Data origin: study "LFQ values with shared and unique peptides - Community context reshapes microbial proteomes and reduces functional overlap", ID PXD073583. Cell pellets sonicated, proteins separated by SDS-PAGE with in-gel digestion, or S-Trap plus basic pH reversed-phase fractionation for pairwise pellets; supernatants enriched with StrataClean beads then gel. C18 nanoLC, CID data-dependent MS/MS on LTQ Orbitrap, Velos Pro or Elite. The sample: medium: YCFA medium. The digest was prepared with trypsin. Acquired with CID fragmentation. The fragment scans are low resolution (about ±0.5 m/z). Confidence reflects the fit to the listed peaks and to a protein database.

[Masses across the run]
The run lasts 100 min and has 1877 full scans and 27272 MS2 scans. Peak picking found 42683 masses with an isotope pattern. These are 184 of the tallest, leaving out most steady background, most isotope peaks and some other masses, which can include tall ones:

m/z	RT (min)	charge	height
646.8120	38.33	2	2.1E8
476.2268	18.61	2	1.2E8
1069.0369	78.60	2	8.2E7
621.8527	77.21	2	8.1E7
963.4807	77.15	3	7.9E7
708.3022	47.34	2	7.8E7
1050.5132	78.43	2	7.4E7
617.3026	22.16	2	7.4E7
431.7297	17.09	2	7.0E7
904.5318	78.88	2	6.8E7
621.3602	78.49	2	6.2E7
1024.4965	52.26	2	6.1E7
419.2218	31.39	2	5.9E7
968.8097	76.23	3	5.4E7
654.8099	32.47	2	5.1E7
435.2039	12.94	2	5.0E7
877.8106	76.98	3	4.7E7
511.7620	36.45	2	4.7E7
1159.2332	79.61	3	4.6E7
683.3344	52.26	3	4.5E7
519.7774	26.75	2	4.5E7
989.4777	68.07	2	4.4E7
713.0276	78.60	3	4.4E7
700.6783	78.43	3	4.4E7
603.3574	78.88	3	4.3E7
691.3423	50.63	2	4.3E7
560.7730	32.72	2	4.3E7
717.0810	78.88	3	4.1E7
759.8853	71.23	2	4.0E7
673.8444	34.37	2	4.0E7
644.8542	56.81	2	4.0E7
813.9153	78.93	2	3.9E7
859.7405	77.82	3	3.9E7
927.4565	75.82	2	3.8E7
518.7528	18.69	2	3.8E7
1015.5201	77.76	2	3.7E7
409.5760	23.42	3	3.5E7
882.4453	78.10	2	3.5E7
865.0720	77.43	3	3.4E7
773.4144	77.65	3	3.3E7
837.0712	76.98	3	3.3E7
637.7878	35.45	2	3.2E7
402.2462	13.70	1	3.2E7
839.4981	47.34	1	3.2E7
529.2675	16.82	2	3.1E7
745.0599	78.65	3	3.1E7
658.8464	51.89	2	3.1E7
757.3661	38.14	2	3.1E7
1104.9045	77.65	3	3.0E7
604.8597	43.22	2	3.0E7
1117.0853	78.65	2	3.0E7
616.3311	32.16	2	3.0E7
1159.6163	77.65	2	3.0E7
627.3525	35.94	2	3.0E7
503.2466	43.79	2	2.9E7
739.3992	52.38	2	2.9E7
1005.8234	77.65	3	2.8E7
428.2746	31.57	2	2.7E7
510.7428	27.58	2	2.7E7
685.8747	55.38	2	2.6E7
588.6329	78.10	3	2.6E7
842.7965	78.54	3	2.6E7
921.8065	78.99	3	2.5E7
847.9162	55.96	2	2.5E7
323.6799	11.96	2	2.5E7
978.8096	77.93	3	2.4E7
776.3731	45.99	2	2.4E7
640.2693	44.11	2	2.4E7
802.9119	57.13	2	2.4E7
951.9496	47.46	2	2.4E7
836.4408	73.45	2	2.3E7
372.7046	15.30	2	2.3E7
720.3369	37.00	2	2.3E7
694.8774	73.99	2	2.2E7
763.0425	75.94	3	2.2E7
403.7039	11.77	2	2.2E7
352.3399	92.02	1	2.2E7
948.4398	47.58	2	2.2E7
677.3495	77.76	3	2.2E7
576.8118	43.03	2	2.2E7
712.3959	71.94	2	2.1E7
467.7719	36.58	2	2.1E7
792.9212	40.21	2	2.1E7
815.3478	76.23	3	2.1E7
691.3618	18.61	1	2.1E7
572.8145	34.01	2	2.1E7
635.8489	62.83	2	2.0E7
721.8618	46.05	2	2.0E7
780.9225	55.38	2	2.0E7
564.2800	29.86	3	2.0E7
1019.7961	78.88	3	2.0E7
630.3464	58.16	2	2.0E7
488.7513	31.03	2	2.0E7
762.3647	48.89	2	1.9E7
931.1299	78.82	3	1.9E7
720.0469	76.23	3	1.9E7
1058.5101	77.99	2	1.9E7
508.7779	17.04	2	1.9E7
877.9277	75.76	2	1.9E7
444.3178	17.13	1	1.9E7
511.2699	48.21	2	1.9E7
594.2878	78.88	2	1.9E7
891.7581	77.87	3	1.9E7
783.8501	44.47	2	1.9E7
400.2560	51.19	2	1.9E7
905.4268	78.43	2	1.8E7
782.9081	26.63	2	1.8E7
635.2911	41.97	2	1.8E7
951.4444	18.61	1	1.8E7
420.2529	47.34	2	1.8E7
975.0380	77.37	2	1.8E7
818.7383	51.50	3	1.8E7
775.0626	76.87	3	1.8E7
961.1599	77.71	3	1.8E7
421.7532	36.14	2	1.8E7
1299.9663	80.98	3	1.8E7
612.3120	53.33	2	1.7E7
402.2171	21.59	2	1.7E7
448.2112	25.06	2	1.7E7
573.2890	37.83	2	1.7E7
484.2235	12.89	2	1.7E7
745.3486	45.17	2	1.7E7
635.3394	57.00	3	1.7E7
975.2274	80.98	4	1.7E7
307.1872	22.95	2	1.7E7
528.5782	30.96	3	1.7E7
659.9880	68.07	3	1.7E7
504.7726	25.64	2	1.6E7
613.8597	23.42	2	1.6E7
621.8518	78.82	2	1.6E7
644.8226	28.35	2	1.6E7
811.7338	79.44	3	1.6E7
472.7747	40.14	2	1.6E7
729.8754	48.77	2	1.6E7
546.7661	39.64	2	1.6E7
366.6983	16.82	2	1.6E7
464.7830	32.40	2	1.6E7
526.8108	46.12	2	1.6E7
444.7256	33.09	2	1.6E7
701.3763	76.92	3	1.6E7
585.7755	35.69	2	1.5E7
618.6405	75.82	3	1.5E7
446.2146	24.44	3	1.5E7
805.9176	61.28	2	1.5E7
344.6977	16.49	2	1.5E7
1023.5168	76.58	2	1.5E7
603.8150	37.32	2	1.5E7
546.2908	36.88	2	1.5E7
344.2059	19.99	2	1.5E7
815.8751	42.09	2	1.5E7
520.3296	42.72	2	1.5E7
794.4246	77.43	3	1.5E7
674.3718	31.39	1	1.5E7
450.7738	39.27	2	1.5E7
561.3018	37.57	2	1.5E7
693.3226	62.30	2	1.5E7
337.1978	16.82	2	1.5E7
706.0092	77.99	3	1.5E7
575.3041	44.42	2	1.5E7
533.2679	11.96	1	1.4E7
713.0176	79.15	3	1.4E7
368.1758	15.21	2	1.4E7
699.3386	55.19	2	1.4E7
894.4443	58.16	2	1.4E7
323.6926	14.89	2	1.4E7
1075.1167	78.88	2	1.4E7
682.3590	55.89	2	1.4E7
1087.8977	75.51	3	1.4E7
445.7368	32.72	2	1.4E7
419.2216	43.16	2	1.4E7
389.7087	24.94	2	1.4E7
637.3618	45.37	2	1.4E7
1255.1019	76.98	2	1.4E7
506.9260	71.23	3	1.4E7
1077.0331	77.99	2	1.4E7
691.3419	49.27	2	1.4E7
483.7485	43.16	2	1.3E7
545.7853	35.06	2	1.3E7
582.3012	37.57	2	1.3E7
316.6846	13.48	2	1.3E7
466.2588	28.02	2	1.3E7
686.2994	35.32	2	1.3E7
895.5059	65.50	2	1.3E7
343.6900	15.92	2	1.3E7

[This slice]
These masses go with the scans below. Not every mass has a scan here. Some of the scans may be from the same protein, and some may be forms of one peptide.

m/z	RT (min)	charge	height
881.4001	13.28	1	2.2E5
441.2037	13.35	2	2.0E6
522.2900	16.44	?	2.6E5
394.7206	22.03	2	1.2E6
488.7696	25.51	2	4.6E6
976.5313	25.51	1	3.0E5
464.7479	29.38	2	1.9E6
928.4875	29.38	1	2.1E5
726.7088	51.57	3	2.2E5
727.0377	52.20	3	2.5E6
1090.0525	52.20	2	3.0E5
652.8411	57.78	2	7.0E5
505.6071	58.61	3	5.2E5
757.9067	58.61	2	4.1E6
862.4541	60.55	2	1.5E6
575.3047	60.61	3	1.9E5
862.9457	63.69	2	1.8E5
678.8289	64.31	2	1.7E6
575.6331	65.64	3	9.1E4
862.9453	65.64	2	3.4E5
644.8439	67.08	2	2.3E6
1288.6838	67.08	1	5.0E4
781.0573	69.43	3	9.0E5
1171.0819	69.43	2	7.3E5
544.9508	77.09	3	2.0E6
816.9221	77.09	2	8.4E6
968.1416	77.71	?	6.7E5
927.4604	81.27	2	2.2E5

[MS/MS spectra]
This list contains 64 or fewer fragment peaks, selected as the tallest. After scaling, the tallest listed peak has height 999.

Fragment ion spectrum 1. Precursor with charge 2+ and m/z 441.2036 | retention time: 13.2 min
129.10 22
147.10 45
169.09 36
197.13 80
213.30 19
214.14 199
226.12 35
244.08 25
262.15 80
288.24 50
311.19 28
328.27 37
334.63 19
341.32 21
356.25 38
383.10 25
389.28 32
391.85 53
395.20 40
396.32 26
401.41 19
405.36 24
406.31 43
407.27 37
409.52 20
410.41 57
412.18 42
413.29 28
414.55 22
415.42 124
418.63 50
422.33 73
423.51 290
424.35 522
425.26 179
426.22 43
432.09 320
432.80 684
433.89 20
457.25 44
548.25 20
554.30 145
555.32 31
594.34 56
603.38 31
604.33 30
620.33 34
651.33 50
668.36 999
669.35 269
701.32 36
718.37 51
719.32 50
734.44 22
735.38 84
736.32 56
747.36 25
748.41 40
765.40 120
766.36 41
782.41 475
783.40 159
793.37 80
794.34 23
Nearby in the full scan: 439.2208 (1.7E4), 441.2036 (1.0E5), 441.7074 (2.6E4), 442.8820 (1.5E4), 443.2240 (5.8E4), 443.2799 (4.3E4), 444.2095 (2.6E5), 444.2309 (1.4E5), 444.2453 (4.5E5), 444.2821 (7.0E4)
Fragment matches: 147.10 = y1, 197.13 = b2-NH3, 214.14 = b2, 262.15 = y2, 311.19 = b3-NH3, 328.27 = b3, 425.26 = y3, 426.22 = y3 isotope, 432.09 = precursor-H2O++, 457.25 = b4, 554.30 = y4, 555.32 = y4 isotope, 603.38 = b5-NH3, 620.33 = b5, 651.33 = y5-NH3, 668.36 = y5, 669.35 = y5 isotope, 718.37 = b6-NH3, 735.38 = b6, 765.40 = y6-NH3, 766.36 = y6-NH3 isotope, 782.41 = y6, 783.40 = y6 isotope
Peptide call: VNNEYDK
Posterior probability: 0.99
Close rivals: -
From: 5'-nucleotidase (SAMN02745229_03951, A0A1M6FPE3, Butyrivibrio fibrisolvens)

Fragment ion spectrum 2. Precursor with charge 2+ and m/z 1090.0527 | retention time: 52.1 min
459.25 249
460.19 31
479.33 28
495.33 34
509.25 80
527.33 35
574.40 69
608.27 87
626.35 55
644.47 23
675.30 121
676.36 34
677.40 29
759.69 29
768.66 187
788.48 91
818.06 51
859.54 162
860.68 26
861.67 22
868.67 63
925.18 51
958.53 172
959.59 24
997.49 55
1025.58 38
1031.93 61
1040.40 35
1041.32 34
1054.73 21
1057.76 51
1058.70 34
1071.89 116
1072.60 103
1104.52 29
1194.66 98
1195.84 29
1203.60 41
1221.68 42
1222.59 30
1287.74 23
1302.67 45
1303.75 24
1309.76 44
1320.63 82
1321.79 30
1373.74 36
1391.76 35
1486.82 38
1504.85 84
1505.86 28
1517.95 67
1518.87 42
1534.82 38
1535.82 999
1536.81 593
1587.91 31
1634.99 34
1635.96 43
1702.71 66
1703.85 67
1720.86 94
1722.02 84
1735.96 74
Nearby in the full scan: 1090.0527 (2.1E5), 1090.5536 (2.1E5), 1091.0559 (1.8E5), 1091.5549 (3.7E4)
Fragment matches: 459.25 = y5, 460.19 = y5 isotope, 527.33 = b6-H2O, 574.40 = y6, 626.35 = b7-H2O, 644.47 = b7, 675.30 = y7, 676.36 = y7 isotope, 768.66 = y15++, 788.48 = y8, 818.06 = y16++, 859.54 = y9, 860.68 = y9 isotope, 868.67 = y17++, 925.18 = y18++, 958.53 = y10, 959.59 = y10 isotope, 1025.58 = y21++, 1057.76 = y11, 1058.70 = y11 isotope, 1104.52 = b11-H2O, 1194.66 = y12, 1195.84 = y12 isotope, 1203.60 = b12-H2O, 1221.68 = b12, 1222.59 = b12 isotope, 1302.67 = b13-H2O, 1303.75 = b13-H2O isotope, 1309.76 = y13, 1320.63 = b13, 1321.79 = b13 isotope, 1373.74 = b14-H2O, 1391.76 = b14, 1486.82 = b15-H2O, 1504.85 = b15, 1505.86 = b15 isotope, 1535.82 = y15, 1536.81 = y15 isotope, 1587.91 = b16-H2O, 1634.99 = y16, 1635.96 = y16 isotope, 1720.86 = b17, 1722.02 = b17 isotope, 1735.96 = y17
Peptide call: EGGSITVPEDHVVAITN(+0.98)GGGIR
Posterior probability: 0.99
Close rivals: -
From: 5'-nucleotidase (SAMN02745229_03951, A0A1M6FPE3, Butyrivibrio fibrisolvens)

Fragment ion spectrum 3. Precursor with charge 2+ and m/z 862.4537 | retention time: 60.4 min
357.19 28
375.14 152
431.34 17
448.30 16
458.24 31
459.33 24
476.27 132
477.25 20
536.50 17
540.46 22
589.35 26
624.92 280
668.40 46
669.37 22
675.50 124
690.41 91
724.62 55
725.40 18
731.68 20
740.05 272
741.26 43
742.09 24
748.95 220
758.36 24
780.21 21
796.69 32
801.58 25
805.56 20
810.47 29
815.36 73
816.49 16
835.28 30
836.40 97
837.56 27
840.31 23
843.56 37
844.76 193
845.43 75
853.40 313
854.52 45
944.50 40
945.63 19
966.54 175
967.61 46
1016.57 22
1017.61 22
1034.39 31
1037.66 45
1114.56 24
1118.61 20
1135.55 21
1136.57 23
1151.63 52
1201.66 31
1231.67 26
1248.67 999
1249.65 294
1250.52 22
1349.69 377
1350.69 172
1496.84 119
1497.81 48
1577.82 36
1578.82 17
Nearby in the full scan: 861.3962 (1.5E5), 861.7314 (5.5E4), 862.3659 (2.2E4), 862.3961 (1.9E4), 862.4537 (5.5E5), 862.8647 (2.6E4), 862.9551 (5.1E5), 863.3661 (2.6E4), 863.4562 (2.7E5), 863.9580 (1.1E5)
Fragment matches: 357.19 = b3-H2O, 375.14 = b3, 448.30 = a4, 476.27 = b4, 477.25 = b4 isotope, 589.35 = y6, 624.92 = y12++, 675.50 = y13++, 690.41 = y7, 740.05 = y14-H2O++, 748.95 = y14++, 758.36 = b7, 805.56 = y15++, 836.40 = y8-NH3, 837.56 = y8-NH3 isotope, 843.56 = a8, 966.54 = y9, 967.61 = y9 isotope, 1016.57 = b9-H2O, 1037.66 = y10, 1118.61 = b10-NH3, 1135.55 = b10, 1151.63 = y11, 1248.67 = y12, 1249.65 = b11, 1250.52 = b11 isotope, 1349.69 = y13, 1350.69 = y13 isotope, 1496.84 = y14, 1497.81 = y14 isotope, 1577.82 = b15, 1578.82 = b15 isotope
Peptide call: NLFTPNAIYTNASGLK
Posterior probability: 0.99
Close rivals: -
From: 5'-nucleotidase (SAMN02745229_03951, A0A1M6FPE3, Butyrivibrio fibrisolvens)

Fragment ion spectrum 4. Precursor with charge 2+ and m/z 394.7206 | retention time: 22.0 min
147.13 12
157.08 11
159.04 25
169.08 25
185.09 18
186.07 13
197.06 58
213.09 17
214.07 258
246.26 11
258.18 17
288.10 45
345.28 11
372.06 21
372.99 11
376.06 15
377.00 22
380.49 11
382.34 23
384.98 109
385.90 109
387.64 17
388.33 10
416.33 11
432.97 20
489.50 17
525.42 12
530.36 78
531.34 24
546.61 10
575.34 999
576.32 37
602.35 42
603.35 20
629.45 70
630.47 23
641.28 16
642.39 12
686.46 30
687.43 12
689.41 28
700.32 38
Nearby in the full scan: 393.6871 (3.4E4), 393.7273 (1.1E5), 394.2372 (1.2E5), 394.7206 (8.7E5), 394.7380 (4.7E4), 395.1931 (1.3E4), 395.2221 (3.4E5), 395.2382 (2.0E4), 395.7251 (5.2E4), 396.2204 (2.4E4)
Fragment matches: 197.06 = b2-NH3, 214.07 = b2, 288.10 = y5++, 575.34 = y5, 576.32 = y5 isotope, 689.41 = y6
Peptide call: VNPSMIK
Posterior probability: 0.45
Close rivals: -
From: 5'-nucleotidase (SAMN02745229_03951, A0A1M6FPE3, Butyrivibrio fibrisolvens), if the peptide is right

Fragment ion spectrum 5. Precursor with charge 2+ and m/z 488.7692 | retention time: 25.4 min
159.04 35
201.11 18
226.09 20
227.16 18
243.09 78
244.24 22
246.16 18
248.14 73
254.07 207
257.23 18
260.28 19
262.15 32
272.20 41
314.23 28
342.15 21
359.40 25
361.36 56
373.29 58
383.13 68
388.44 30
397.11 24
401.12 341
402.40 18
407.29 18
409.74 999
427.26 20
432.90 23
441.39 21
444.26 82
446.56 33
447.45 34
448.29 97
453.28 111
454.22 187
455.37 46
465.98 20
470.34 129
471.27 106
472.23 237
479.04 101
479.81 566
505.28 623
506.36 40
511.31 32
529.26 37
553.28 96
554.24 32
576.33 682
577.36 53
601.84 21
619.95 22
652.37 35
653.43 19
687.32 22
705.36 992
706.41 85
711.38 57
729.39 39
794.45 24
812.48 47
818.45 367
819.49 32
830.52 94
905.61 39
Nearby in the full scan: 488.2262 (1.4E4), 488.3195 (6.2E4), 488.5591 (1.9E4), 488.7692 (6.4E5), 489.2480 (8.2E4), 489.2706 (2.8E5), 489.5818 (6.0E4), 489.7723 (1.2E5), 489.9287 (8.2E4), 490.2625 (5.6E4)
Fragment matches: 159.04 = b2, 248.14 = y2, 254.07 = b3-H2O, 272.20 = b3, 361.36 = y3, 373.29 = a4, 383.13 = b4-H2O, 401.12 = b4, 409.74 = y8++, 444.26 = a5 or y9-H2O++, 448.29 = y4, 453.28 = y9++, 454.22 = b5-H2O, 455.37 = b5-H2O isotope, 472.23 = b5, 479.81 = precursor-H2O++, 505.28 = y5, 506.36 = y5 isotope, 511.31 = b6-H2O, 529.26 = b6, 576.33 = y6, 577.36 = y6 isotope, 687.32 = y7-H2O, 705.36 = y7, 706.41 = y7 isotope, 711.38 = b8-H2O, 729.39 = b8, 812.48 = b9-H2O, 818.45 = y8, 819.49 = y8 isotope, 830.52 = b9, 905.61 = y9
Peptide call: ASIEAGSITK
Posterior probability: 0.99
Close rivals: -
From: 5'-nucleotidase (SAMN02745229_03951, A0A1M6FPE3, Butyrivibrio fibrisolvens)

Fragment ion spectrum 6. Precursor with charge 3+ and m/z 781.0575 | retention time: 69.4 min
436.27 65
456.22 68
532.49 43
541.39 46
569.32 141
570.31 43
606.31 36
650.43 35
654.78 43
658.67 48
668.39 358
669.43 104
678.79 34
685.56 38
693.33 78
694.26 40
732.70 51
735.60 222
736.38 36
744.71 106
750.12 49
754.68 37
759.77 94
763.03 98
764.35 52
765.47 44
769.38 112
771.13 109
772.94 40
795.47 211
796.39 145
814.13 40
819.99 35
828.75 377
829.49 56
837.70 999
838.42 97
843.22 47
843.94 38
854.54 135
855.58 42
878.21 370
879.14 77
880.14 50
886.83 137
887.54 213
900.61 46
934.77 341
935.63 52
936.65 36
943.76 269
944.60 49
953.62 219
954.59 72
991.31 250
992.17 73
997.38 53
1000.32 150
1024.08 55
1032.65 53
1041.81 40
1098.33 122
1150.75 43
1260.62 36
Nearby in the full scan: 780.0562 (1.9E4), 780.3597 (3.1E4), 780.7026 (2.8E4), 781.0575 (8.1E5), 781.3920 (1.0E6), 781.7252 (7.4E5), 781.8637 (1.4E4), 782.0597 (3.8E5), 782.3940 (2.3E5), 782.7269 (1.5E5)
Fragment matches: 436.27 = y4, 456.22 = b5, 569.32 = b6, 570.31 = b6 isotope, 650.43 = b7-H2O, 668.39 = b7, 669.43 = b7 isotope, 735.60 = y14-H2O++, 744.71 = y14++, 771.13 = y15-H2O++, 795.47 = y7, 837.70 = y16++, 854.54 = b9, 855.58 = b9 isotope, 886.83 = y17++, 943.76 = y18++, 953.62 = y9 or b19++, 1000.32 = y19++, 1098.33 = b22++ or y21-H2O++, 1260.62 = b13
Peptide call: GADVILVDAGDFSQGTPYVSTTK
Posterior probability: 0.90
Close rivals: -
From: 5'-nucleotidase (SAMN02745229_03951, A0A1M6FPE3, Butyrivibrio fibrisolvens)

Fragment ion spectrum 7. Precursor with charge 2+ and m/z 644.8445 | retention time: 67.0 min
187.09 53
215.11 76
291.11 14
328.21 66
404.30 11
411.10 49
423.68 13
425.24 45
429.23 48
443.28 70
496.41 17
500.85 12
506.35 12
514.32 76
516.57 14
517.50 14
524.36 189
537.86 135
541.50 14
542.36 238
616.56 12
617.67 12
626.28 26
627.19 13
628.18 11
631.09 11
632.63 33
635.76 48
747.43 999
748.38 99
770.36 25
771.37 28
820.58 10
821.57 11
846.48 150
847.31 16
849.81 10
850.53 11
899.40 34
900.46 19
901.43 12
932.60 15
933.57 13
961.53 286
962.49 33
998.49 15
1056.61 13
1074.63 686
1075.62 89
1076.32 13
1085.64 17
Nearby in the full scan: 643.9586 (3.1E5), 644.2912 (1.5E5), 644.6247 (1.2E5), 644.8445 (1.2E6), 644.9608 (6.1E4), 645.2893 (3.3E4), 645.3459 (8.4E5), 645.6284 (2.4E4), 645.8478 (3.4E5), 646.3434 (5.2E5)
Fragment matches: 215.11 = b2, 328.21 = b3, 404.30 = y4, 425.24 = b4-H2O, 443.28 = b4, 514.32 = a5, 524.36 = b5-H2O, 537.86 = y10++, 542.36 = b5, 635.76 = precursor-H2O++, 747.43 = y7, 748.38 = y7 isotope, 770.36 = b7, 846.48 = y8, 847.31 = y8 isotope, 961.53 = y9, 962.49 = y9 isotope, 1074.63 = y10, 1075.62 = y10 isotope
Peptide call: TILDVPMDLSGK
Posterior probability: 0.99
Close rivals: -
From: 5'-nucleotidase (SAMN02745229_03951, A0A1M6FPE3, Butyrivibrio fibrisolvens)

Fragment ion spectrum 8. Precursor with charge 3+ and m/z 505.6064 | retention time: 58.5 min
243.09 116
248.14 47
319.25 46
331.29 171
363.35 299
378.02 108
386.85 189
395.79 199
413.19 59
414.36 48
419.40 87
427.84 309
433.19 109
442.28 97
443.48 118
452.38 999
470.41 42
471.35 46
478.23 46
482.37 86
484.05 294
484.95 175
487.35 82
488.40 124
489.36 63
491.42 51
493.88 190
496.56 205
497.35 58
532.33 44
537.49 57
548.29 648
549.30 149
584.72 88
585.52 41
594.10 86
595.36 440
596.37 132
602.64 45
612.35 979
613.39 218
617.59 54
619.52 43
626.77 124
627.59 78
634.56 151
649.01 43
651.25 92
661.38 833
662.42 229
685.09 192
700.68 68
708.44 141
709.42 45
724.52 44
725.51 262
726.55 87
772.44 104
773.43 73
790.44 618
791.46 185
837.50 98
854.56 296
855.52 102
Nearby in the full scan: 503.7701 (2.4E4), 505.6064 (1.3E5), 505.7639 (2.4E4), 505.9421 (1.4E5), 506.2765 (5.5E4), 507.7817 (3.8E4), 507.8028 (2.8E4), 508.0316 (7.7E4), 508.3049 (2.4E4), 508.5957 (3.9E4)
Fragment matches: 248.14 = y2, 319.25 = y3, 331.29 = y6++, 363.35 = b7++, 395.79 = y7++, 427.84 = b8++, 433.19 = y4, 442.28 = b4, 452.38 = y8++, 537.49 = y10++, 548.29 = y5, 549.30 = y5 isotope, 594.10 = y11++, 595.36 = b6-NH3, 596.37 = b6-NH3 isotope, 612.35 = b6, 613.39 = b6 isotope, 634.56 = b12++, 661.38 = y6, 662.42 = y6 isotope, 685.09 = b13++, 708.44 = y13++ or b7-NH3, 725.51 = b7, 726.55 = b7 isotope, 772.44 = y7-H2O, 790.44 = y7, 791.46 = y7 isotope, 854.56 = b8, 855.52 = b8 isotope
Peptide call: VDNIGIIEIDNATK
Posterior probability: 0.99
Close rivals: -
From: 5'-nucleotidase (SAMN02745229_03951, A0A1M6FPE3, Butyrivibrio fibrisolvens)

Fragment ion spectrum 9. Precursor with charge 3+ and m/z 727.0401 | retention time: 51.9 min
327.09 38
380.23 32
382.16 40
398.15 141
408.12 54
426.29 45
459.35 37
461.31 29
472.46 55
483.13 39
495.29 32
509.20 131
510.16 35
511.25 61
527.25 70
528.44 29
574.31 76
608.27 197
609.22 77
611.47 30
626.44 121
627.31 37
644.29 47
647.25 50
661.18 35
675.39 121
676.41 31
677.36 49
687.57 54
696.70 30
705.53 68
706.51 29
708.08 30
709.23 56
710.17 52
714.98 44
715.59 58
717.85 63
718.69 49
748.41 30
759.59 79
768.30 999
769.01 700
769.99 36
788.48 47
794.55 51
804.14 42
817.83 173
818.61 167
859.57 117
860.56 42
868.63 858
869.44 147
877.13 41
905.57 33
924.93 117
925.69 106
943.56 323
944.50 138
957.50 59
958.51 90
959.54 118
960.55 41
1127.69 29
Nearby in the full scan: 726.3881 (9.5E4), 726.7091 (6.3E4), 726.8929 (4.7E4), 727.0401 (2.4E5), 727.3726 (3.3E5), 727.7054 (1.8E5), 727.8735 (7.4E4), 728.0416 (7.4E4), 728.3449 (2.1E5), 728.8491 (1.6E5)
The same neutral mass as scan 2, in a different charge state and at about the same time. The peaks in common include that scan's y7, y8, y9, y10, y15++, y16++, y17++ and y18++.
Fragment matches: 426.29 = b5-H2O, 459.35 = y5, 527.25 = b6-H2O, 528.44 = b6-H2O isotope, 574.31 = y6, 626.44 = b7-H2O, 627.31 = b7-H2O isotope, 644.29 = b7, 675.39 = y7, 676.41 = y7 isotope, 768.30 = y15++, 788.48 = y8, 817.83 = y16++, 859.57 = y9, 860.56 = y9 isotope, 868.63 = y17++, 924.93 = y18++, 958.51 = y10, 959.54 = y19-H2O++
Peptide call: EGGSITVPEDHVVAITN(+0.98)GGGIR
Posterior probability: 0.85
Close rivals: -
From: 5'-nucleotidase (SAMN02745229_03951, A0A1M6FPE3, Butyrivibrio fibrisolvens)

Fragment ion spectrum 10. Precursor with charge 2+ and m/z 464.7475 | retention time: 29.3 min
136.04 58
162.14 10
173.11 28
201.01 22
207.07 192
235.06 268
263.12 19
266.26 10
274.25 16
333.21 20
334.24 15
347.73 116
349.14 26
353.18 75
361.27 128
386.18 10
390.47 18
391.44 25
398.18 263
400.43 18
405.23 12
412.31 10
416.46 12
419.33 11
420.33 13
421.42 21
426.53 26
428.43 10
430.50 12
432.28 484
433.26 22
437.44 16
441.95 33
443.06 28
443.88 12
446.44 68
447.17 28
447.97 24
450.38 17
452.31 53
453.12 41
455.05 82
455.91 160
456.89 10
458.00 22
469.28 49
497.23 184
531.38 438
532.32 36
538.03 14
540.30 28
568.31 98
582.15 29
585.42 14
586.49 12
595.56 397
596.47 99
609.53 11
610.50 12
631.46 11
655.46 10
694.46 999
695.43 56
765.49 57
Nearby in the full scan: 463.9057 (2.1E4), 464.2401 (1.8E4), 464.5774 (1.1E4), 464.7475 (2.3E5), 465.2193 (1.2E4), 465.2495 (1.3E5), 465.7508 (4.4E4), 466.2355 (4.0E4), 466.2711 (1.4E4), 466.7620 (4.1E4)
Fragment matches: 207.07 = a2, 235.06 = b2, 347.73 = y6++, 361.27 = y3, 398.18 = b3, 432.28 = y4, 433.26 = y4 isotope, 455.91 = precursor-H2O++, 469.28 = a4, 497.23 = b4, 531.38 = y5, 532.32 = y5 isotope, 540.30 = a5, 568.31 = b5, 694.46 = y6, 695.43 = y6 isotope, 765.49 = y7
Peptide call: YAYVASVR
Posterior probability: 0.99
Close rivals: -
From: 5'-nucleotidase (SAMN02745229_03951, A0A1M6FPE3, Butyrivibrio fibrisolvens)

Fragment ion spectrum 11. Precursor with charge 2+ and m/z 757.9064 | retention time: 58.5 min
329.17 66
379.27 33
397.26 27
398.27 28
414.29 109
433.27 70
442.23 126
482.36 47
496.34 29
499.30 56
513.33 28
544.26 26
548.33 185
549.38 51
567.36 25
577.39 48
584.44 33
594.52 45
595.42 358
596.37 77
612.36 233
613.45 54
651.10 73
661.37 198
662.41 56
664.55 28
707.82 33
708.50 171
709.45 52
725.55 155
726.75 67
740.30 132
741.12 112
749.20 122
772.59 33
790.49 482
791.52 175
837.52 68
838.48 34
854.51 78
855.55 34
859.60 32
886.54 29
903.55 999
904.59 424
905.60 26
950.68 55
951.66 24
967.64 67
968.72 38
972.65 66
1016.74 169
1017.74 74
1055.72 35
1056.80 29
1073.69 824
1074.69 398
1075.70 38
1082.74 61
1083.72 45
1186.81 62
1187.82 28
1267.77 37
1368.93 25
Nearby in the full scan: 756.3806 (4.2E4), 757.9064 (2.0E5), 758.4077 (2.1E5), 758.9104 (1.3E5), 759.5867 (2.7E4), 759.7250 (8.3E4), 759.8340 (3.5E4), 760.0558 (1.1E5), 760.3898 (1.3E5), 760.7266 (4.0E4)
Same neutral mass as scan 8, at another charge and at about the same time. Recurring here: scan 8's b4, b6, b7, b8, y4, y5, y6 and y7.
Fragment matches: 329.17 = b3, 414.29 = a4, 433.27 = y4, 442.23 = b4, 482.36 = b5-NH3, 499.30 = b5, 548.33 = y5, 549.38 = y5 isotope, 584.44 = a6, 595.42 = b6-NH3, 596.37 = b6-NH3 isotope, 612.36 = b6, 613.45 = b6 isotope, 651.10 = y12++, 661.37 = y6, 662.41 = y6 isotope, 708.50 = b7-NH3 or y13++, 725.55 = b7, 726.75 = b7 isotope, 749.20 = precursor-H2O++, 790.49 = y7, 791.52 = y7 isotope, 837.52 = b8-NH3, 838.48 = b8-NH3 isotope, 854.51 = b8, 855.55 = b8 isotope, 886.54 = y8-NH3, 903.55 = y8, 904.59 = y8 isotope, 950.68 = b9-NH3, 951.66 = b9-NH3 isotope, 967.64 = b9, 968.72 = b9 isotope, 1016.74 = y9, 1017.74 = y9 isotope, 1055.72 = y10-H2O, 1056.80 = y10-H2O isotope, 1073.69 = y10, 1074.69 = y10 isotope, 1082.74 = b10, 1083.72 = b10 isotope, 1186.81 = y11, 1187.82 = y11 isotope, 1267.77 = b12
Peptide call: VDNIGIIEIDNATK
Posterior probability: 0.99
Close rivals: -
From: 5'-nucleotidase (SAMN02745229_03951, A0A1M6FPE3, Butyrivibrio fibrisolvens)

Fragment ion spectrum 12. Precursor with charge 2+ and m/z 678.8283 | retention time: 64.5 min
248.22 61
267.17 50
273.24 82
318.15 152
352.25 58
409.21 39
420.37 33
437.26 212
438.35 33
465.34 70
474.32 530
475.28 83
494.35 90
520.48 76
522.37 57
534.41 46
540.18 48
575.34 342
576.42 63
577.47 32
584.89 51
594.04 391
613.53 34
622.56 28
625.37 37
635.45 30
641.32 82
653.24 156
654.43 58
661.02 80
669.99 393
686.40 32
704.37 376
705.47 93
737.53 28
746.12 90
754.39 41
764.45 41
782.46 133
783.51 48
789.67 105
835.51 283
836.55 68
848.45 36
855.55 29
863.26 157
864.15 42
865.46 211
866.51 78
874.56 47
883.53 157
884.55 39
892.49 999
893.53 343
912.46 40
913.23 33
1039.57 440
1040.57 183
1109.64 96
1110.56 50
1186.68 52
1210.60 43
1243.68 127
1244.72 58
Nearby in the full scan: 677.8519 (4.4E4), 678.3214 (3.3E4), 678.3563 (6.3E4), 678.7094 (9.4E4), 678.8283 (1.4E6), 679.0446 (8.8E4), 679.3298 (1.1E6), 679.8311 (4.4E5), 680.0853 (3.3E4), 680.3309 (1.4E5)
Fragment matches: 248.22 = y2, 318.15 = b3, 437.26 = a4, 465.34 = b4, 474.32 = y4, 475.28 = y4 isotope, 494.35 = a5, 520.48 = y9++, 522.37 = b5, 575.34 = y5, 576.42 = y5 isotope, 594.04 = y10++, 622.56 = y11++, 625.37 = a6, 635.45 = b6-H2O, 653.24 = b6, 654.43 = b6 isotope, 669.99 = precursor-H2O++, 686.40 = y6-H2O, 704.37 = y6, 705.47 = y6 isotope, 754.39 = a7, 764.45 = b7-H2O, 782.46 = b7, 783.51 = b7 isotope, 835.51 = y7, 836.55 = y7 isotope, 855.55 = a8, 865.46 = b8-H2O, 866.51 = b8-H2O isotope, 874.56 = y8-H2O, 883.53 = b8, 884.55 = b8 isotope, 892.49 = y8, 893.53 = y8 isotope, 1039.57 = y9, 1040.57 = y9 isotope, 1109.64 = b10, 1110.56 = b10 isotope, 1186.68 = y10, 1210.60 = b11, 1243.68 = y11, 1244.72 = y11 isotope
Peptide call: IGFFGMETPETK
Posterior probability: 0.99
Close rivals: -
From: 5'-nucleotidase (SAMN02745229_03951, A0A1M6FPE3, Butyrivibrio fibrisolvens)

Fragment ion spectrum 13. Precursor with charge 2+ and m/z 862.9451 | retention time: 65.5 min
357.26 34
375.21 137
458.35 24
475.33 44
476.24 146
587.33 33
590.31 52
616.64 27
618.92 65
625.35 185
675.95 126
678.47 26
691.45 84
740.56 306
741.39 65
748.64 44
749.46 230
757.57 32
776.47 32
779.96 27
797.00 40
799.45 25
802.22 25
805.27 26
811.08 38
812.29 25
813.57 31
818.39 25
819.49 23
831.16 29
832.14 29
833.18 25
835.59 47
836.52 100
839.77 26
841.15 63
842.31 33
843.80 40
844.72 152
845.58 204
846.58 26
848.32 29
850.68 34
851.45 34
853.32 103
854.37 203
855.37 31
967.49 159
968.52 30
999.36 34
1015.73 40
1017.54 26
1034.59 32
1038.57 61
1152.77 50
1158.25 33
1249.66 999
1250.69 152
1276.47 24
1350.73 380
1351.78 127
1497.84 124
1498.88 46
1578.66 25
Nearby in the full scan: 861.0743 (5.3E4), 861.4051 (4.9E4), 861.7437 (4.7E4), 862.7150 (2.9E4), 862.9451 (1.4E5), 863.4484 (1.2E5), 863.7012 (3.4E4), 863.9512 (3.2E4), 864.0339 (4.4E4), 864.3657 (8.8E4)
Compared with scan 3, this peptide measures about 0.98 Da heavier. Recurring here: scan 3's b3, b4, y12++ and y13++.
Fragment matches: 357.26 = b3-H2O, 375.21 = b3, 475.33 = y5, 476.24 = b4, 590.31 = y6, 625.35 = y12++, 675.95 = y13++, 691.45 = y7, 740.56 = y14-H2O++ or b7-H2O, 749.46 = y14++, 836.52 = y8-H2O, 967.49 = y9, 968.52 = y9 isotope, 1017.54 = b9-NH3, 1034.59 = b9, 1038.57 = y10, 1249.66 = y12, 1350.73 = y13, 1351.78 = y13 isotope, 1497.84 = y14, 1498.88 = y14 isotope, 1578.66 = b15
Peptide call: NLFTPNAIYTN(+0.98)ASGLK
Posterior probability: 0.99
Close rivals: -
From: 5'-nucleotidase (SAMN02745229_03951, A0A1M6FPE3, Butyrivibrio fibrisolvens)

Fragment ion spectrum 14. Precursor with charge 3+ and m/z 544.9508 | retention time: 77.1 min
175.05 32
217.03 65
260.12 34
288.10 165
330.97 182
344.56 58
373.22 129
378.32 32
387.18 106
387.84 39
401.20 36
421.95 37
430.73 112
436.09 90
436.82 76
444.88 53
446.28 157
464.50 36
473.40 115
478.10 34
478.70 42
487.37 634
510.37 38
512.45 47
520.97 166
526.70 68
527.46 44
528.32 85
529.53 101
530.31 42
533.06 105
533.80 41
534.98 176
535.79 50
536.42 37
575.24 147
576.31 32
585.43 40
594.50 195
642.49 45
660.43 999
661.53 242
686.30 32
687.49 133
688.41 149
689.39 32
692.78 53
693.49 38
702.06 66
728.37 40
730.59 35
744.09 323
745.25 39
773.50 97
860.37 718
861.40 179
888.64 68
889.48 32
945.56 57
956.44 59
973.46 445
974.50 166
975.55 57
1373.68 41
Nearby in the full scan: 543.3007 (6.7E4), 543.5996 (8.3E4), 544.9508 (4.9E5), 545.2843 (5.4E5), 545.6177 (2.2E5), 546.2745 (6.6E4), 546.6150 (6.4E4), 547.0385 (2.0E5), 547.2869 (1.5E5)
Fragment matches: 260.12 = y2, 288.10 = b5++, 330.97 = y6++, 373.22 = b7++, 378.32 = y7-H2O++, 387.18 = y7++, 430.73 = b8++, 444.88 = y8++, 446.28 = y4, 473.40 = y9++, 487.37 = b9++, 520.97 = y10-H2O++, 534.98 = b10-H2O++, 575.24 = b5, 576.31 = b5 isotope, 585.43 = b11-H2O++, 594.50 = b11++, 642.49 = y6-H2O, 660.43 = y6, 661.53 = y6 isotope, 687.49 = b13++, 688.41 = b6, 689.39 = b6 isotope, 702.06 = y13++, 728.37 = b7-NH3, 744.09 = b14++, 773.50 = y7, 860.37 = b8, 861.40 = b8 isotope, 888.64 = y8, 889.48 = y8 isotope, 945.56 = y9, 956.44 = b9-NH3, 973.46 = b9, 974.50 = b9 isotope, 1373.68 = b13
Peptide call: TEETNLGDLITDAIK
Posterior probability: 0.99
Close rivals: -
From: 5'-nucleotidase (SAMN02745229_03951, A0A1M6FPE3, Butyrivibrio fibrisolvens)

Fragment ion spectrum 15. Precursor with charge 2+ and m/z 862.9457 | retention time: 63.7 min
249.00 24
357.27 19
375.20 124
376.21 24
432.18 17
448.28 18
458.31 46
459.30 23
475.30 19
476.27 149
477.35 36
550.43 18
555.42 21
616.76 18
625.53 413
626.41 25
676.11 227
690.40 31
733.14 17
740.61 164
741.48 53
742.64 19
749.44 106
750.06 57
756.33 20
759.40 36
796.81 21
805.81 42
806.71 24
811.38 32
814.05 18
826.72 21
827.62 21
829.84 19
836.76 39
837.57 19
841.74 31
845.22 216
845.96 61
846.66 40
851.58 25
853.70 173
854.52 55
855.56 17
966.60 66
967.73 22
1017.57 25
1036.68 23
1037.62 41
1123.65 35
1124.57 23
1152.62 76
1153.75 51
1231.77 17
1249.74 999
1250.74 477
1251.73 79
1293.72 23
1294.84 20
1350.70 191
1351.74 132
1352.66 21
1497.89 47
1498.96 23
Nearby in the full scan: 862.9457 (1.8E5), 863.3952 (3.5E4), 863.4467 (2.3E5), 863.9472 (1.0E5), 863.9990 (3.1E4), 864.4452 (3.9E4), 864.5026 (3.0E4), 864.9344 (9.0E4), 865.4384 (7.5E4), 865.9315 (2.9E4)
The same precursor as scan 13, but 2 min earlier. A modification may sit on another residue here, which would move the fragments between the two sites. Recurring here: that scan's b4, y5, y12, y12++, y13, y13++, y14 and y14++.
Fragment matches: 357.27 = b3-H2O, 375.20 = b3, 376.21 = b3 isotope, 475.30 = y5, 476.27 = b4, 477.35 = b4 isotope, 555.42 = b5-H2O, 625.53 = y12++, 676.11 = y13++, 690.40 = y7, 740.61 = y14-H2O++, 749.44 = y14++, 759.40 = b7, 966.60 = y9, 967.73 = y9 isotope, 1017.57 = b9-H2O, 1037.62 = y10, 1152.62 = y11, 1153.75 = y11 isotope, 1249.74 = y12, 1293.72 = a12, 1350.70 = y13, 1351.74 = y13 isotope, 1497.89 = y14, 1498.96 = y14 isotope
Peptide call: NLFTPN(+0.98)AIYTNASGLK
Posterior probability: 0.99
Close rivals: -
From: 5'-nucleotidase (SAMN02745229_03951, A0A1M6FPE3, Butyrivibrio fibrisolvens)

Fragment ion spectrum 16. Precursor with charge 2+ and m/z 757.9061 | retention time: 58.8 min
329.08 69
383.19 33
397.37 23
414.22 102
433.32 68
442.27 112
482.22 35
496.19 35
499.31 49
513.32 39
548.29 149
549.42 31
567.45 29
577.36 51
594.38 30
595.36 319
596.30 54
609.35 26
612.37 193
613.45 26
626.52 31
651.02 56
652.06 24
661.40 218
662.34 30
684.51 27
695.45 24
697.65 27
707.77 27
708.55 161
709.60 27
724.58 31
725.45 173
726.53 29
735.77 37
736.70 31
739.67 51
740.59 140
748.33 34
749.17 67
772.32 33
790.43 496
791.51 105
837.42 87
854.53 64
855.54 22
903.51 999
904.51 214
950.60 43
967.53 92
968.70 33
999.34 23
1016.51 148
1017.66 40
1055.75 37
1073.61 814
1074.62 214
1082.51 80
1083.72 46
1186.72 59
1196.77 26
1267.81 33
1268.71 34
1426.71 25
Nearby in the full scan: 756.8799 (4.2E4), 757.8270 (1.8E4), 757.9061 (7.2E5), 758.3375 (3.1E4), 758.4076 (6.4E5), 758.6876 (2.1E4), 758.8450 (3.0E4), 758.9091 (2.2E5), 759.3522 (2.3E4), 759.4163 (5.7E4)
The same neutral mass as scan 8, in a different charge state and at about the same time. Shared peaks include that scan's b4, b6, b7, b8, y4, y5, y6 and y7.
Fragment matches: 329.08 = b3, 414.22 = a4, 433.32 = y4, 442.27 = b4, 482.22 = b5-NH3, 499.31 = b5, 548.29 = y5, 549.42 = y5 isotope, 594.38 = b6-H2O, 595.36 = b6-NH3, 596.30 = b6-NH3 isotope, 612.37 = b6, 613.45 = b6 isotope, 651.02 = y12++, 661.40 = y6, 662.34 = y6 isotope, 708.55 = y13++, 725.45 = b7, 726.53 = b7 isotope, 772.32 = y7-H2O, 790.43 = y7, 791.51 = y7 isotope, 837.42 = b8-NH3, 854.53 = b8, 855.54 = b8 isotope, 903.51 = y8, 904.51 = y8 isotope, 950.60 = b9-NH3, 967.53 = b9, 968.70 = b9 isotope, 1016.51 = y9, 1017.66 = y9 isotope, 1073.61 = y10, 1074.62 = y10 isotope, 1082.51 = b10, 1186.72 = y11, 1196.77 = b11, 1267.81 = b12
Peptide call: VDNIGIIEIDNATK
Posterior probability: 0.99
Close rivals: -
From: 5'-nucleotidase (SAMN02745229_03951, A0A1M6FPE3, Butyrivibrio fibrisolvens)

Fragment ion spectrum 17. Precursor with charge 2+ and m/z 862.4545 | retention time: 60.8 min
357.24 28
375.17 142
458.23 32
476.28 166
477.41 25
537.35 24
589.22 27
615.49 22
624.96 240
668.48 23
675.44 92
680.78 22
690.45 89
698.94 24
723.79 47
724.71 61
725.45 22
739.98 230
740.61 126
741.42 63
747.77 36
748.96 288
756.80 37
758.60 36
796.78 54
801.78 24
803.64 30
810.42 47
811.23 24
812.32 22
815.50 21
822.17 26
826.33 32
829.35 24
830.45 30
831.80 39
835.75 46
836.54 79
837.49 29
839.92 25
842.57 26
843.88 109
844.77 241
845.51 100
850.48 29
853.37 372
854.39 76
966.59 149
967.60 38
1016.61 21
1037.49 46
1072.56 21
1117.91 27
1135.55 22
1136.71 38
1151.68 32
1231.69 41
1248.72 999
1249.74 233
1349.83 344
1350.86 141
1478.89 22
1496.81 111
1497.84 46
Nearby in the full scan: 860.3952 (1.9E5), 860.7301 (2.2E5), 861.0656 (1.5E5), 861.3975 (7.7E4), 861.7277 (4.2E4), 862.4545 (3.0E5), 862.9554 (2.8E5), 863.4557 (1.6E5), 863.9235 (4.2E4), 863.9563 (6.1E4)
Same precursor as scan 3 and at about the same time. The peaks in common include that scan's y9, y11, y12, y12++, y13, y13++, y14 and y14++.
Fragment matches: 357.24 = b3-H2O, 375.17 = b3, 476.28 = b4, 477.41 = b4 isotope, 624.96 = y12++, 675.44 = y13++, 690.45 = y7, 739.98 = y14-H2O++, 748.96 = y14++, 836.54 = y8-NH3, 837.49 = y8-NH3 isotope, 966.59 = y9, 967.60 = y9 isotope, 1016.61 = b9-H2O, 1135.55 = b10, 1151.68 = y11, 1248.72 = y12, 1349.83 = y13, 1350.86 = y13 isotope, 1478.89 = y14-H2O, 1496.81 = y14, 1497.84 = y14 isotope
Peptide call: NLFTPNAIYTNASGLK
Posterior probability: 0.99
Close rivals: -
From: 5'-nucleotidase (SAMN02745229_03951, A0A1M6FPE3, Butyrivibrio fibrisolvens)

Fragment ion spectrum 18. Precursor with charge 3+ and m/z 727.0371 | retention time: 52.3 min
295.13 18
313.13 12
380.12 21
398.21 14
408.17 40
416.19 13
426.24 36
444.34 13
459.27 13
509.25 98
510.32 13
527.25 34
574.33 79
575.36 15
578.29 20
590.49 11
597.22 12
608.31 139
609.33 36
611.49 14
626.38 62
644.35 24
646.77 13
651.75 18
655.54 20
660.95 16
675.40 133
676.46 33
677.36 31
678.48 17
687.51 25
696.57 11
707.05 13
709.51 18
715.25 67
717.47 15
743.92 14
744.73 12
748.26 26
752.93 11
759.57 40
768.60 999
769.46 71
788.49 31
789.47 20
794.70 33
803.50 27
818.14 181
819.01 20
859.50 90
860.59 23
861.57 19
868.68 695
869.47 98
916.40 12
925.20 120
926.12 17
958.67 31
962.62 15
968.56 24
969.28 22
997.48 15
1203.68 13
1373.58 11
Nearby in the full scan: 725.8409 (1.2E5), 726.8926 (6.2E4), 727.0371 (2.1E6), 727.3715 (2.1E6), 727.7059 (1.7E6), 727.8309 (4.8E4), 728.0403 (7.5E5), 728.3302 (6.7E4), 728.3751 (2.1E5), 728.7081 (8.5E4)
Same neutral mass as scan 2, at another charge and at about the same time. Recurring here: scan 2's y7, y8, y9, y10, y15++, y16++, y17++ and y18++.
Fragment matches: 426.24 = b5-H2O, 527.25 = b6-H2O, 574.33 = y6, 575.36 = y6 isotope, 626.38 = b7-H2O, 644.35 = b7, 655.54 = y13++, 675.40 = y7, 676.46 = y7 isotope, 687.51 = b14-H2O++, 759.57 = y15-H2O++, 768.60 = y15++, 788.49 = y8, 803.50 = b16++, 818.14 = y16++, 859.50 = y9, 860.59 = y9 isotope, 868.68 = y17++, 925.20 = y18++, 958.67 = y10, 968.56 = y19++
Peptide call: EGGSITVPEDHVVAITN(+0.98)GGGIR
Posterior probability: 0.95
Close rivals: -
From: 5'-nucleotidase (SAMN02745229_03951, A0A1M6FPE3, Butyrivibrio fibrisolvens)

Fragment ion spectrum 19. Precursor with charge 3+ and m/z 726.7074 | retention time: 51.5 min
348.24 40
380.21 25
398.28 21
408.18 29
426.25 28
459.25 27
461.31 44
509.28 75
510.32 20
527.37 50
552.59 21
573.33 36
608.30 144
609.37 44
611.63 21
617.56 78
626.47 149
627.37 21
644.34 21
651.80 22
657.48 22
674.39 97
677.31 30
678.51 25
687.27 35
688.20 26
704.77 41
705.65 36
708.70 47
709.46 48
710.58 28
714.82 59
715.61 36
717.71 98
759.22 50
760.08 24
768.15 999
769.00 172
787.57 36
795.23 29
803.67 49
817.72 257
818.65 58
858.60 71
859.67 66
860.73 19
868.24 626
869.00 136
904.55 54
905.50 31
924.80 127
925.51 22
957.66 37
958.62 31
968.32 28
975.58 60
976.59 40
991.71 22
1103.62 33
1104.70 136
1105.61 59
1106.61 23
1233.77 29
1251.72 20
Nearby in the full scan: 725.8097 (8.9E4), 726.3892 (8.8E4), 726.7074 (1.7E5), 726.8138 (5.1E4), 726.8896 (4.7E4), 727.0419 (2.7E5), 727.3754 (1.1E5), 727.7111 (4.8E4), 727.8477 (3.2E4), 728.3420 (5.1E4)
Against scan 18, this peptide measures about 0.99 Da lighter. The peaks in common include scan 18's b7, y15++, y16++, y17++ and y18++.
Fragment matches: 426.25 = b5-H2O, 459.25 = y5, 573.33 = y6, 626.47 = b7-H2O, 627.37 = b7-H2O isotope, 644.34 = b7, 674.39 = y7, 768.15 = y15++, 787.57 = y8, 817.72 = y16++, 858.60 = y9, 868.24 = y17++, 924.80 = y18++, 957.66 = y10
Peptide call: EGGSITVPEDHVVAITNGGGIR
Posterior probability: 0.99
Close rivals: -
From: 5'-nucleotidase (SAMN02745229_03951, A0A1M6FPE3, Butyrivibrio fibrisolvens)

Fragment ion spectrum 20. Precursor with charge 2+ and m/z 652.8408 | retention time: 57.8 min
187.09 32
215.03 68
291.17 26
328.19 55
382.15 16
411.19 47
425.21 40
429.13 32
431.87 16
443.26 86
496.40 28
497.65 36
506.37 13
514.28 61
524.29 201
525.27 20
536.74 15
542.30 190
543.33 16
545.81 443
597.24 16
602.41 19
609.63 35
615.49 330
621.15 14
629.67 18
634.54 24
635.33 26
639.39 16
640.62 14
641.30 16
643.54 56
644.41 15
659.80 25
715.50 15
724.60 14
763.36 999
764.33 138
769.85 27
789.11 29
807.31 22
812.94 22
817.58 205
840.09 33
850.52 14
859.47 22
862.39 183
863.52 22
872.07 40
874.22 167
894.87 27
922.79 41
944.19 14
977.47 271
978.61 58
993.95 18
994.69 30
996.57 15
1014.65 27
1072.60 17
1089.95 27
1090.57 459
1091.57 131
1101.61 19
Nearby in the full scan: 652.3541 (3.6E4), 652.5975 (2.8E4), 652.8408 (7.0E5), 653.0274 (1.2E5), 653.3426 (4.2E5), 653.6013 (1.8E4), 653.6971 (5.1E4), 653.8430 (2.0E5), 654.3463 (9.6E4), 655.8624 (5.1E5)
Against scan 7, the neutral mass is about 15.99 Da heavier. Shared peaks include that scan's b2, b3, b4 and b5. Moved by the same mass, divided by the ion's charge: scan 7's y7 to 763.36, y8 to 862.39, y9 to 977.47, y10 to 1090.57, y10++ to 545.81.
Fragment matches: 215.03 = b2, 291.17 = y3, 328.19 = b3, 425.21 = b4-H2O, 443.26 = b4, 514.28 = a5, 524.29 = b5-H2O, 542.30 = b5, 543.33 = b5 isotope, 545.81 = y10++, 639.39 = b6, 763.36 = y7, 764.33 = y7 isotope, 862.39 = y8, 863.52 = y8 isotope, 977.47 = y9, 978.61 = y9 isotope, 1014.65 = b9, 1090.57 = y10, 1091.57 = y10 isotope
Peptide call: TILDVPM(+15.99)DLSGK
Posterior probability: 0.99
Close rivals: -
From: 5'-nucleotidase (SAMN02745229_03951, A0A1M6FPE3, Butyrivibrio fibrisolvens)

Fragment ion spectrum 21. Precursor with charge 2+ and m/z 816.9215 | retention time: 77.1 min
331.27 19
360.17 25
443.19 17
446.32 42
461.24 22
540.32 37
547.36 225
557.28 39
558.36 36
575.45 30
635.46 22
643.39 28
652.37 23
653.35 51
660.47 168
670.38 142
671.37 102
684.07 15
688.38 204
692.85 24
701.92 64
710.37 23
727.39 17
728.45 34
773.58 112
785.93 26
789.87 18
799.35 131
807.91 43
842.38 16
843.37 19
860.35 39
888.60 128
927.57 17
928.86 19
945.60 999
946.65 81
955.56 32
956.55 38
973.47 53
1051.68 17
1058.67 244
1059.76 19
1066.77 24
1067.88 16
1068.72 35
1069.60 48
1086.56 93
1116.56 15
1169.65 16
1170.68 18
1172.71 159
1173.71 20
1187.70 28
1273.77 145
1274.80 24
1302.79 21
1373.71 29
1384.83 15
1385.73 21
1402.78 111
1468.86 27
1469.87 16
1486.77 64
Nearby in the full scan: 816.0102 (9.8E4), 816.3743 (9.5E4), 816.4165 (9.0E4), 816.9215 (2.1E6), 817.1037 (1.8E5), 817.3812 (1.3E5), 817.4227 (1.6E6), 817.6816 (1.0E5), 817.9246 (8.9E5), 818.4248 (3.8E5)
Same neutral mass as scan 14, at another charge and at about the same time. Recurring here: that scan's b9, b13, y4, y6, y7, y8, y9 and y13++.
Fragment matches: 331.27 = y3, 360.17 = b3, 443.19 = b4-H2O, 446.32 = y4, 461.24 = b4, 547.36 = y5, 557.28 = b5-H2O, 643.39 = y6-NH3, 660.47 = y6, 670.38 = b6-H2O, 688.38 = b6, 701.92 = y13++, 727.39 = b7-H2O, 728.45 = b7-NH3, 773.58 = y7, 807.91 = precursor-H2O++, 842.38 = b8-H2O, 843.37 = b8-NH3, 860.35 = b8, 888.60 = y8, 927.57 = y9-H2O, 945.60 = y9, 946.65 = y9 isotope, 955.56 = b9-H2O, 956.55 = b9-NH3, 973.47 = b9, 1058.67 = y10, 1059.76 = y10 isotope, 1068.72 = b10-H2O, 1069.60 = b10-NH3, 1086.56 = b10, 1169.65 = b11-H2O, 1172.71 = y11, 1173.71 = y11 isotope, 1187.70 = b11, 1273.77 = y12, 1274.80 = y12 isotope, 1302.79 = b12, 1373.71 = b13, 1384.83 = y13-H2O, 1385.73 = y13-NH3, 1402.78 = y13, 1468.86 = b14-H2O, 1486.77 = b14
Peptide call: TEETNLGDLITDAIK
Posterior probability: 0.99
Close rivals: -
From: 5'-nucleotidase (SAMN02745229_03951, A0A1M6FPE3, Butyrivibrio fibrisolvens)

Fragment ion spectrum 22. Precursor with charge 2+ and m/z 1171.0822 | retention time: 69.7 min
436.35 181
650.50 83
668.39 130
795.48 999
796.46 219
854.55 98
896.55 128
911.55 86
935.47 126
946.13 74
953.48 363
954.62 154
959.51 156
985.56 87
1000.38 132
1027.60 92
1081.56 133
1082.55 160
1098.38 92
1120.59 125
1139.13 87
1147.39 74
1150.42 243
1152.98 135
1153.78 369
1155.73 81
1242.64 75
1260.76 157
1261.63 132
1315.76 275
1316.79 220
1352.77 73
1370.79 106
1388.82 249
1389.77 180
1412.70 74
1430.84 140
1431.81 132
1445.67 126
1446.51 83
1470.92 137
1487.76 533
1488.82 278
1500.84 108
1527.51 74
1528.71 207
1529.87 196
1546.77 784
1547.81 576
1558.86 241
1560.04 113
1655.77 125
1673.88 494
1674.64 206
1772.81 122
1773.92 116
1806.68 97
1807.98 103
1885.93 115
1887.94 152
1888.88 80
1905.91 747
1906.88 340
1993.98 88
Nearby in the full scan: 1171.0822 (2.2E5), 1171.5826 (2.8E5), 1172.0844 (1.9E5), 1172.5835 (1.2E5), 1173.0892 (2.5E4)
The same neutral mass as scan 6, in a different charge state and at about the same time. Shared peaks include scan 6's b7, b9, b13, y4, y7 and y19++.
Fragment matches: 436.35 = y4, 650.50 = b7-H2O, 668.39 = b7, 795.48 = y7, 796.46 = y7 isotope, 854.55 = b9, 896.55 = y8, 911.55 = b10, 953.48 = y9, 954.62 = y9 isotope, 1000.38 = y19++, 1081.56 = y10, 1155.73 = b12-H2O, 1242.64 = b13-H2O, 1260.76 = b13, 1261.63 = b13 isotope, 1315.76 = y12, 1316.79 = y12 isotope, 1370.79 = b14-H2O, 1388.82 = b14, 1389.77 = b14 isotope, 1412.70 = y13-H2O, 1430.84 = y13, 1431.81 = y13 isotope, 1445.67 = b15, 1446.51 = b15 isotope, 1487.76 = y14, 1488.82 = y14 isotope, 1546.77 = b16, 1547.81 = b16 isotope, 1558.86 = y15, 1560.04 = y15 isotope, 1655.77 = y16-H2O, 1673.88 = y16, 1772.81 = y17, 1773.92 = y17 isotope, 1885.93 = y18, 1887.94 = b19-H2O, 1888.88 = b19-H2O isotope, 1905.91 = b19, 1906.88 = b19 isotope
Peptide call: GADVILVDAGDFSQGTPYVSTTK
Posterior probability: 0.99
Close rivals: -
From: 5'-nucleotidase (SAMN02745229_03951, A0A1M6FPE3, Butyrivibrio fibrisolvens)

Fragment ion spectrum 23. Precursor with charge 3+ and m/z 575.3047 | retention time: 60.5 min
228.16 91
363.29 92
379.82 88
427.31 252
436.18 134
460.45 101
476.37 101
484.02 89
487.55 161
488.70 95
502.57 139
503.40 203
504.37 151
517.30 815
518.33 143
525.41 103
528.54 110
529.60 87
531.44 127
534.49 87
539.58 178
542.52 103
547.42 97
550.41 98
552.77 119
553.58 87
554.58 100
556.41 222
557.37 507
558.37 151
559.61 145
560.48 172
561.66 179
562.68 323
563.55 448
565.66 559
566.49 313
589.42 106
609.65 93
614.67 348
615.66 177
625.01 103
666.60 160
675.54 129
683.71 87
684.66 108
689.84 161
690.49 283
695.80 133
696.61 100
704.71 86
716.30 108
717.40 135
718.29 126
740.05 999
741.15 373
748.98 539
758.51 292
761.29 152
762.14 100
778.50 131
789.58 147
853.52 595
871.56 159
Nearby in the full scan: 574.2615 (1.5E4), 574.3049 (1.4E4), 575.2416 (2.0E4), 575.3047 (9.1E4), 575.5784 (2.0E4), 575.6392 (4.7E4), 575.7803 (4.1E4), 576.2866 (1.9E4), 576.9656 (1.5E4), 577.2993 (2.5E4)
The same neutral mass as scan 3, at another charge and at about the same time. Recurring here: scan 3's b4, b7, y6, y7, y12++, y13++ and y14++.
Fragment matches: 228.16 = b2, 427.31 = y8++ or b8-H2O++, 476.37 = b4, 484.02 = y9++, 589.42 = y6, 625.01 = y12++, 675.54 = y13++, 690.49 = y7, 704.71 = b13++, 748.98 = y14++, 758.51 = b7, 789.58 = b15++, 853.52 = y8, 871.56 = b8
Peptide call: NLFTPNAIYTNASGLK
Posterior probability: 0.90
Close rivals: -
From: 5'-nucleotidase (SAMN02745229_03951, A0A1M6FPE3, Butyrivibrio fibrisolvens)

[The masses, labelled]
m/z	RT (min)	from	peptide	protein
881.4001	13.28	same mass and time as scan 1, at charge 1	VNNEYDK	5'-nucleotidase (A0A1M6FPE3)
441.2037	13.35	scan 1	VNNEYDK	5'-nucleotidase (A0A1M6FPE3)
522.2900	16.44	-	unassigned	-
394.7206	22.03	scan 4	VNPSMIK (only a guess)	5'-nucleotidase (A0A1M6FPE3), if the peptide is right
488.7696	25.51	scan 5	ASIEAGSITK	5'-nucleotidase (A0A1M6FPE3)
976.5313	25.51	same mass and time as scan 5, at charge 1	ASIEAGSITK	5'-nucleotidase (A0A1M6FPE3)
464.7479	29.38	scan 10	YAYVASVR	5'-nucleotidase (A0A1M6FPE3)
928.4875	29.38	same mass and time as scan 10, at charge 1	YAYVASVR	5'-nucleotidase (A0A1M6FPE3)
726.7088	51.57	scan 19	EGGSITVPEDHVVAITNGGGIR	5'-nucleotidase (A0A1M6FPE3)
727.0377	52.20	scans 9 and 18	EGGSITVPEDHVVAITN(+0.98)GGGIR	5'-nucleotidase (A0A1M6FPE3)
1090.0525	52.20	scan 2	EGGSITVPEDHVVAITN(+0.98)GGGIR	5'-nucleotidase (A0A1M6FPE3)
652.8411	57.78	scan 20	TILDVPM(+15.99)DLSGK	5'-nucleotidase (A0A1M6FPE3)
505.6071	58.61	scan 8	VDNIGIIEIDNATK	5'-nucleotidase (A0A1M6FPE3)
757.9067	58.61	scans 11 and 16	VDNIGIIEIDNATK	5'-nucleotidase (A0A1M6FPE3)
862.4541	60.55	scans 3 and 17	NLFTPNAIYTNASGLK	5'-nucleotidase (A0A1M6FPE3)
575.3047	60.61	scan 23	NLFTPNAIYTNASGLK	5'-nucleotidase (A0A1M6FPE3)
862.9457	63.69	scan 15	NLFTPN(+0.98)AIYTNASGLK	5'-nucleotidase (A0A1M6FPE3)
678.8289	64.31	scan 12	IGFFGMETPETK	5'-nucleotidase (A0A1M6FPE3)
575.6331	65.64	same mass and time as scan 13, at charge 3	NLFTPNAIYTN(+0.98)ASGLK	5'-nucleotidase (A0A1M6FPE3)
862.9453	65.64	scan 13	NLFTPNAIYTN(+0.98)ASGLK	5'-nucleotidase (A0A1M6FPE3)
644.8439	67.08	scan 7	TILDVPMDLSGK	5'-nucleotidase (A0A1M6FPE3)
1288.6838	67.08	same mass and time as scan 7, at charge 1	TILDVPMDLSGK	5'-nucleotidase (A0A1M6FPE3)
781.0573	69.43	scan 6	GADVILVDAGDFSQGTPYVSTTK	5'-nucleotidase (A0A1M6FPE3)
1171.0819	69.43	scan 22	GADVILVDAGDFSQGTPYVSTTK	5'-nucleotidase (A0A1M6FPE3)
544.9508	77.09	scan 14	TEETNLGDLITDAIK	5'-nucleotidase (A0A1M6FPE3)
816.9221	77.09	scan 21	TEETNLGDLITDAIK	5'-nucleotidase (A0A1M6FPE3)
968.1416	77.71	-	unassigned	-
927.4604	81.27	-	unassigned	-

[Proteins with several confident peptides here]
- Scans 1, 2, 3, 5, 6, 7, 8, 9, 10, 11, 12, 13, 14, 15, 16, 17, 18, 19, 20, 21, 22 and 23: 10 peptides of 5'-nucleotidase (SAMN02745229_03951, A0A1M6FPE3, Butyrivibrio fibrisolvens). These scans cover residues 41-52, 68-75, 82-104, 157-184, 279-292, 322-328, 347-361 and 367-398 of its 554 residues. Scan 4 may belong here too.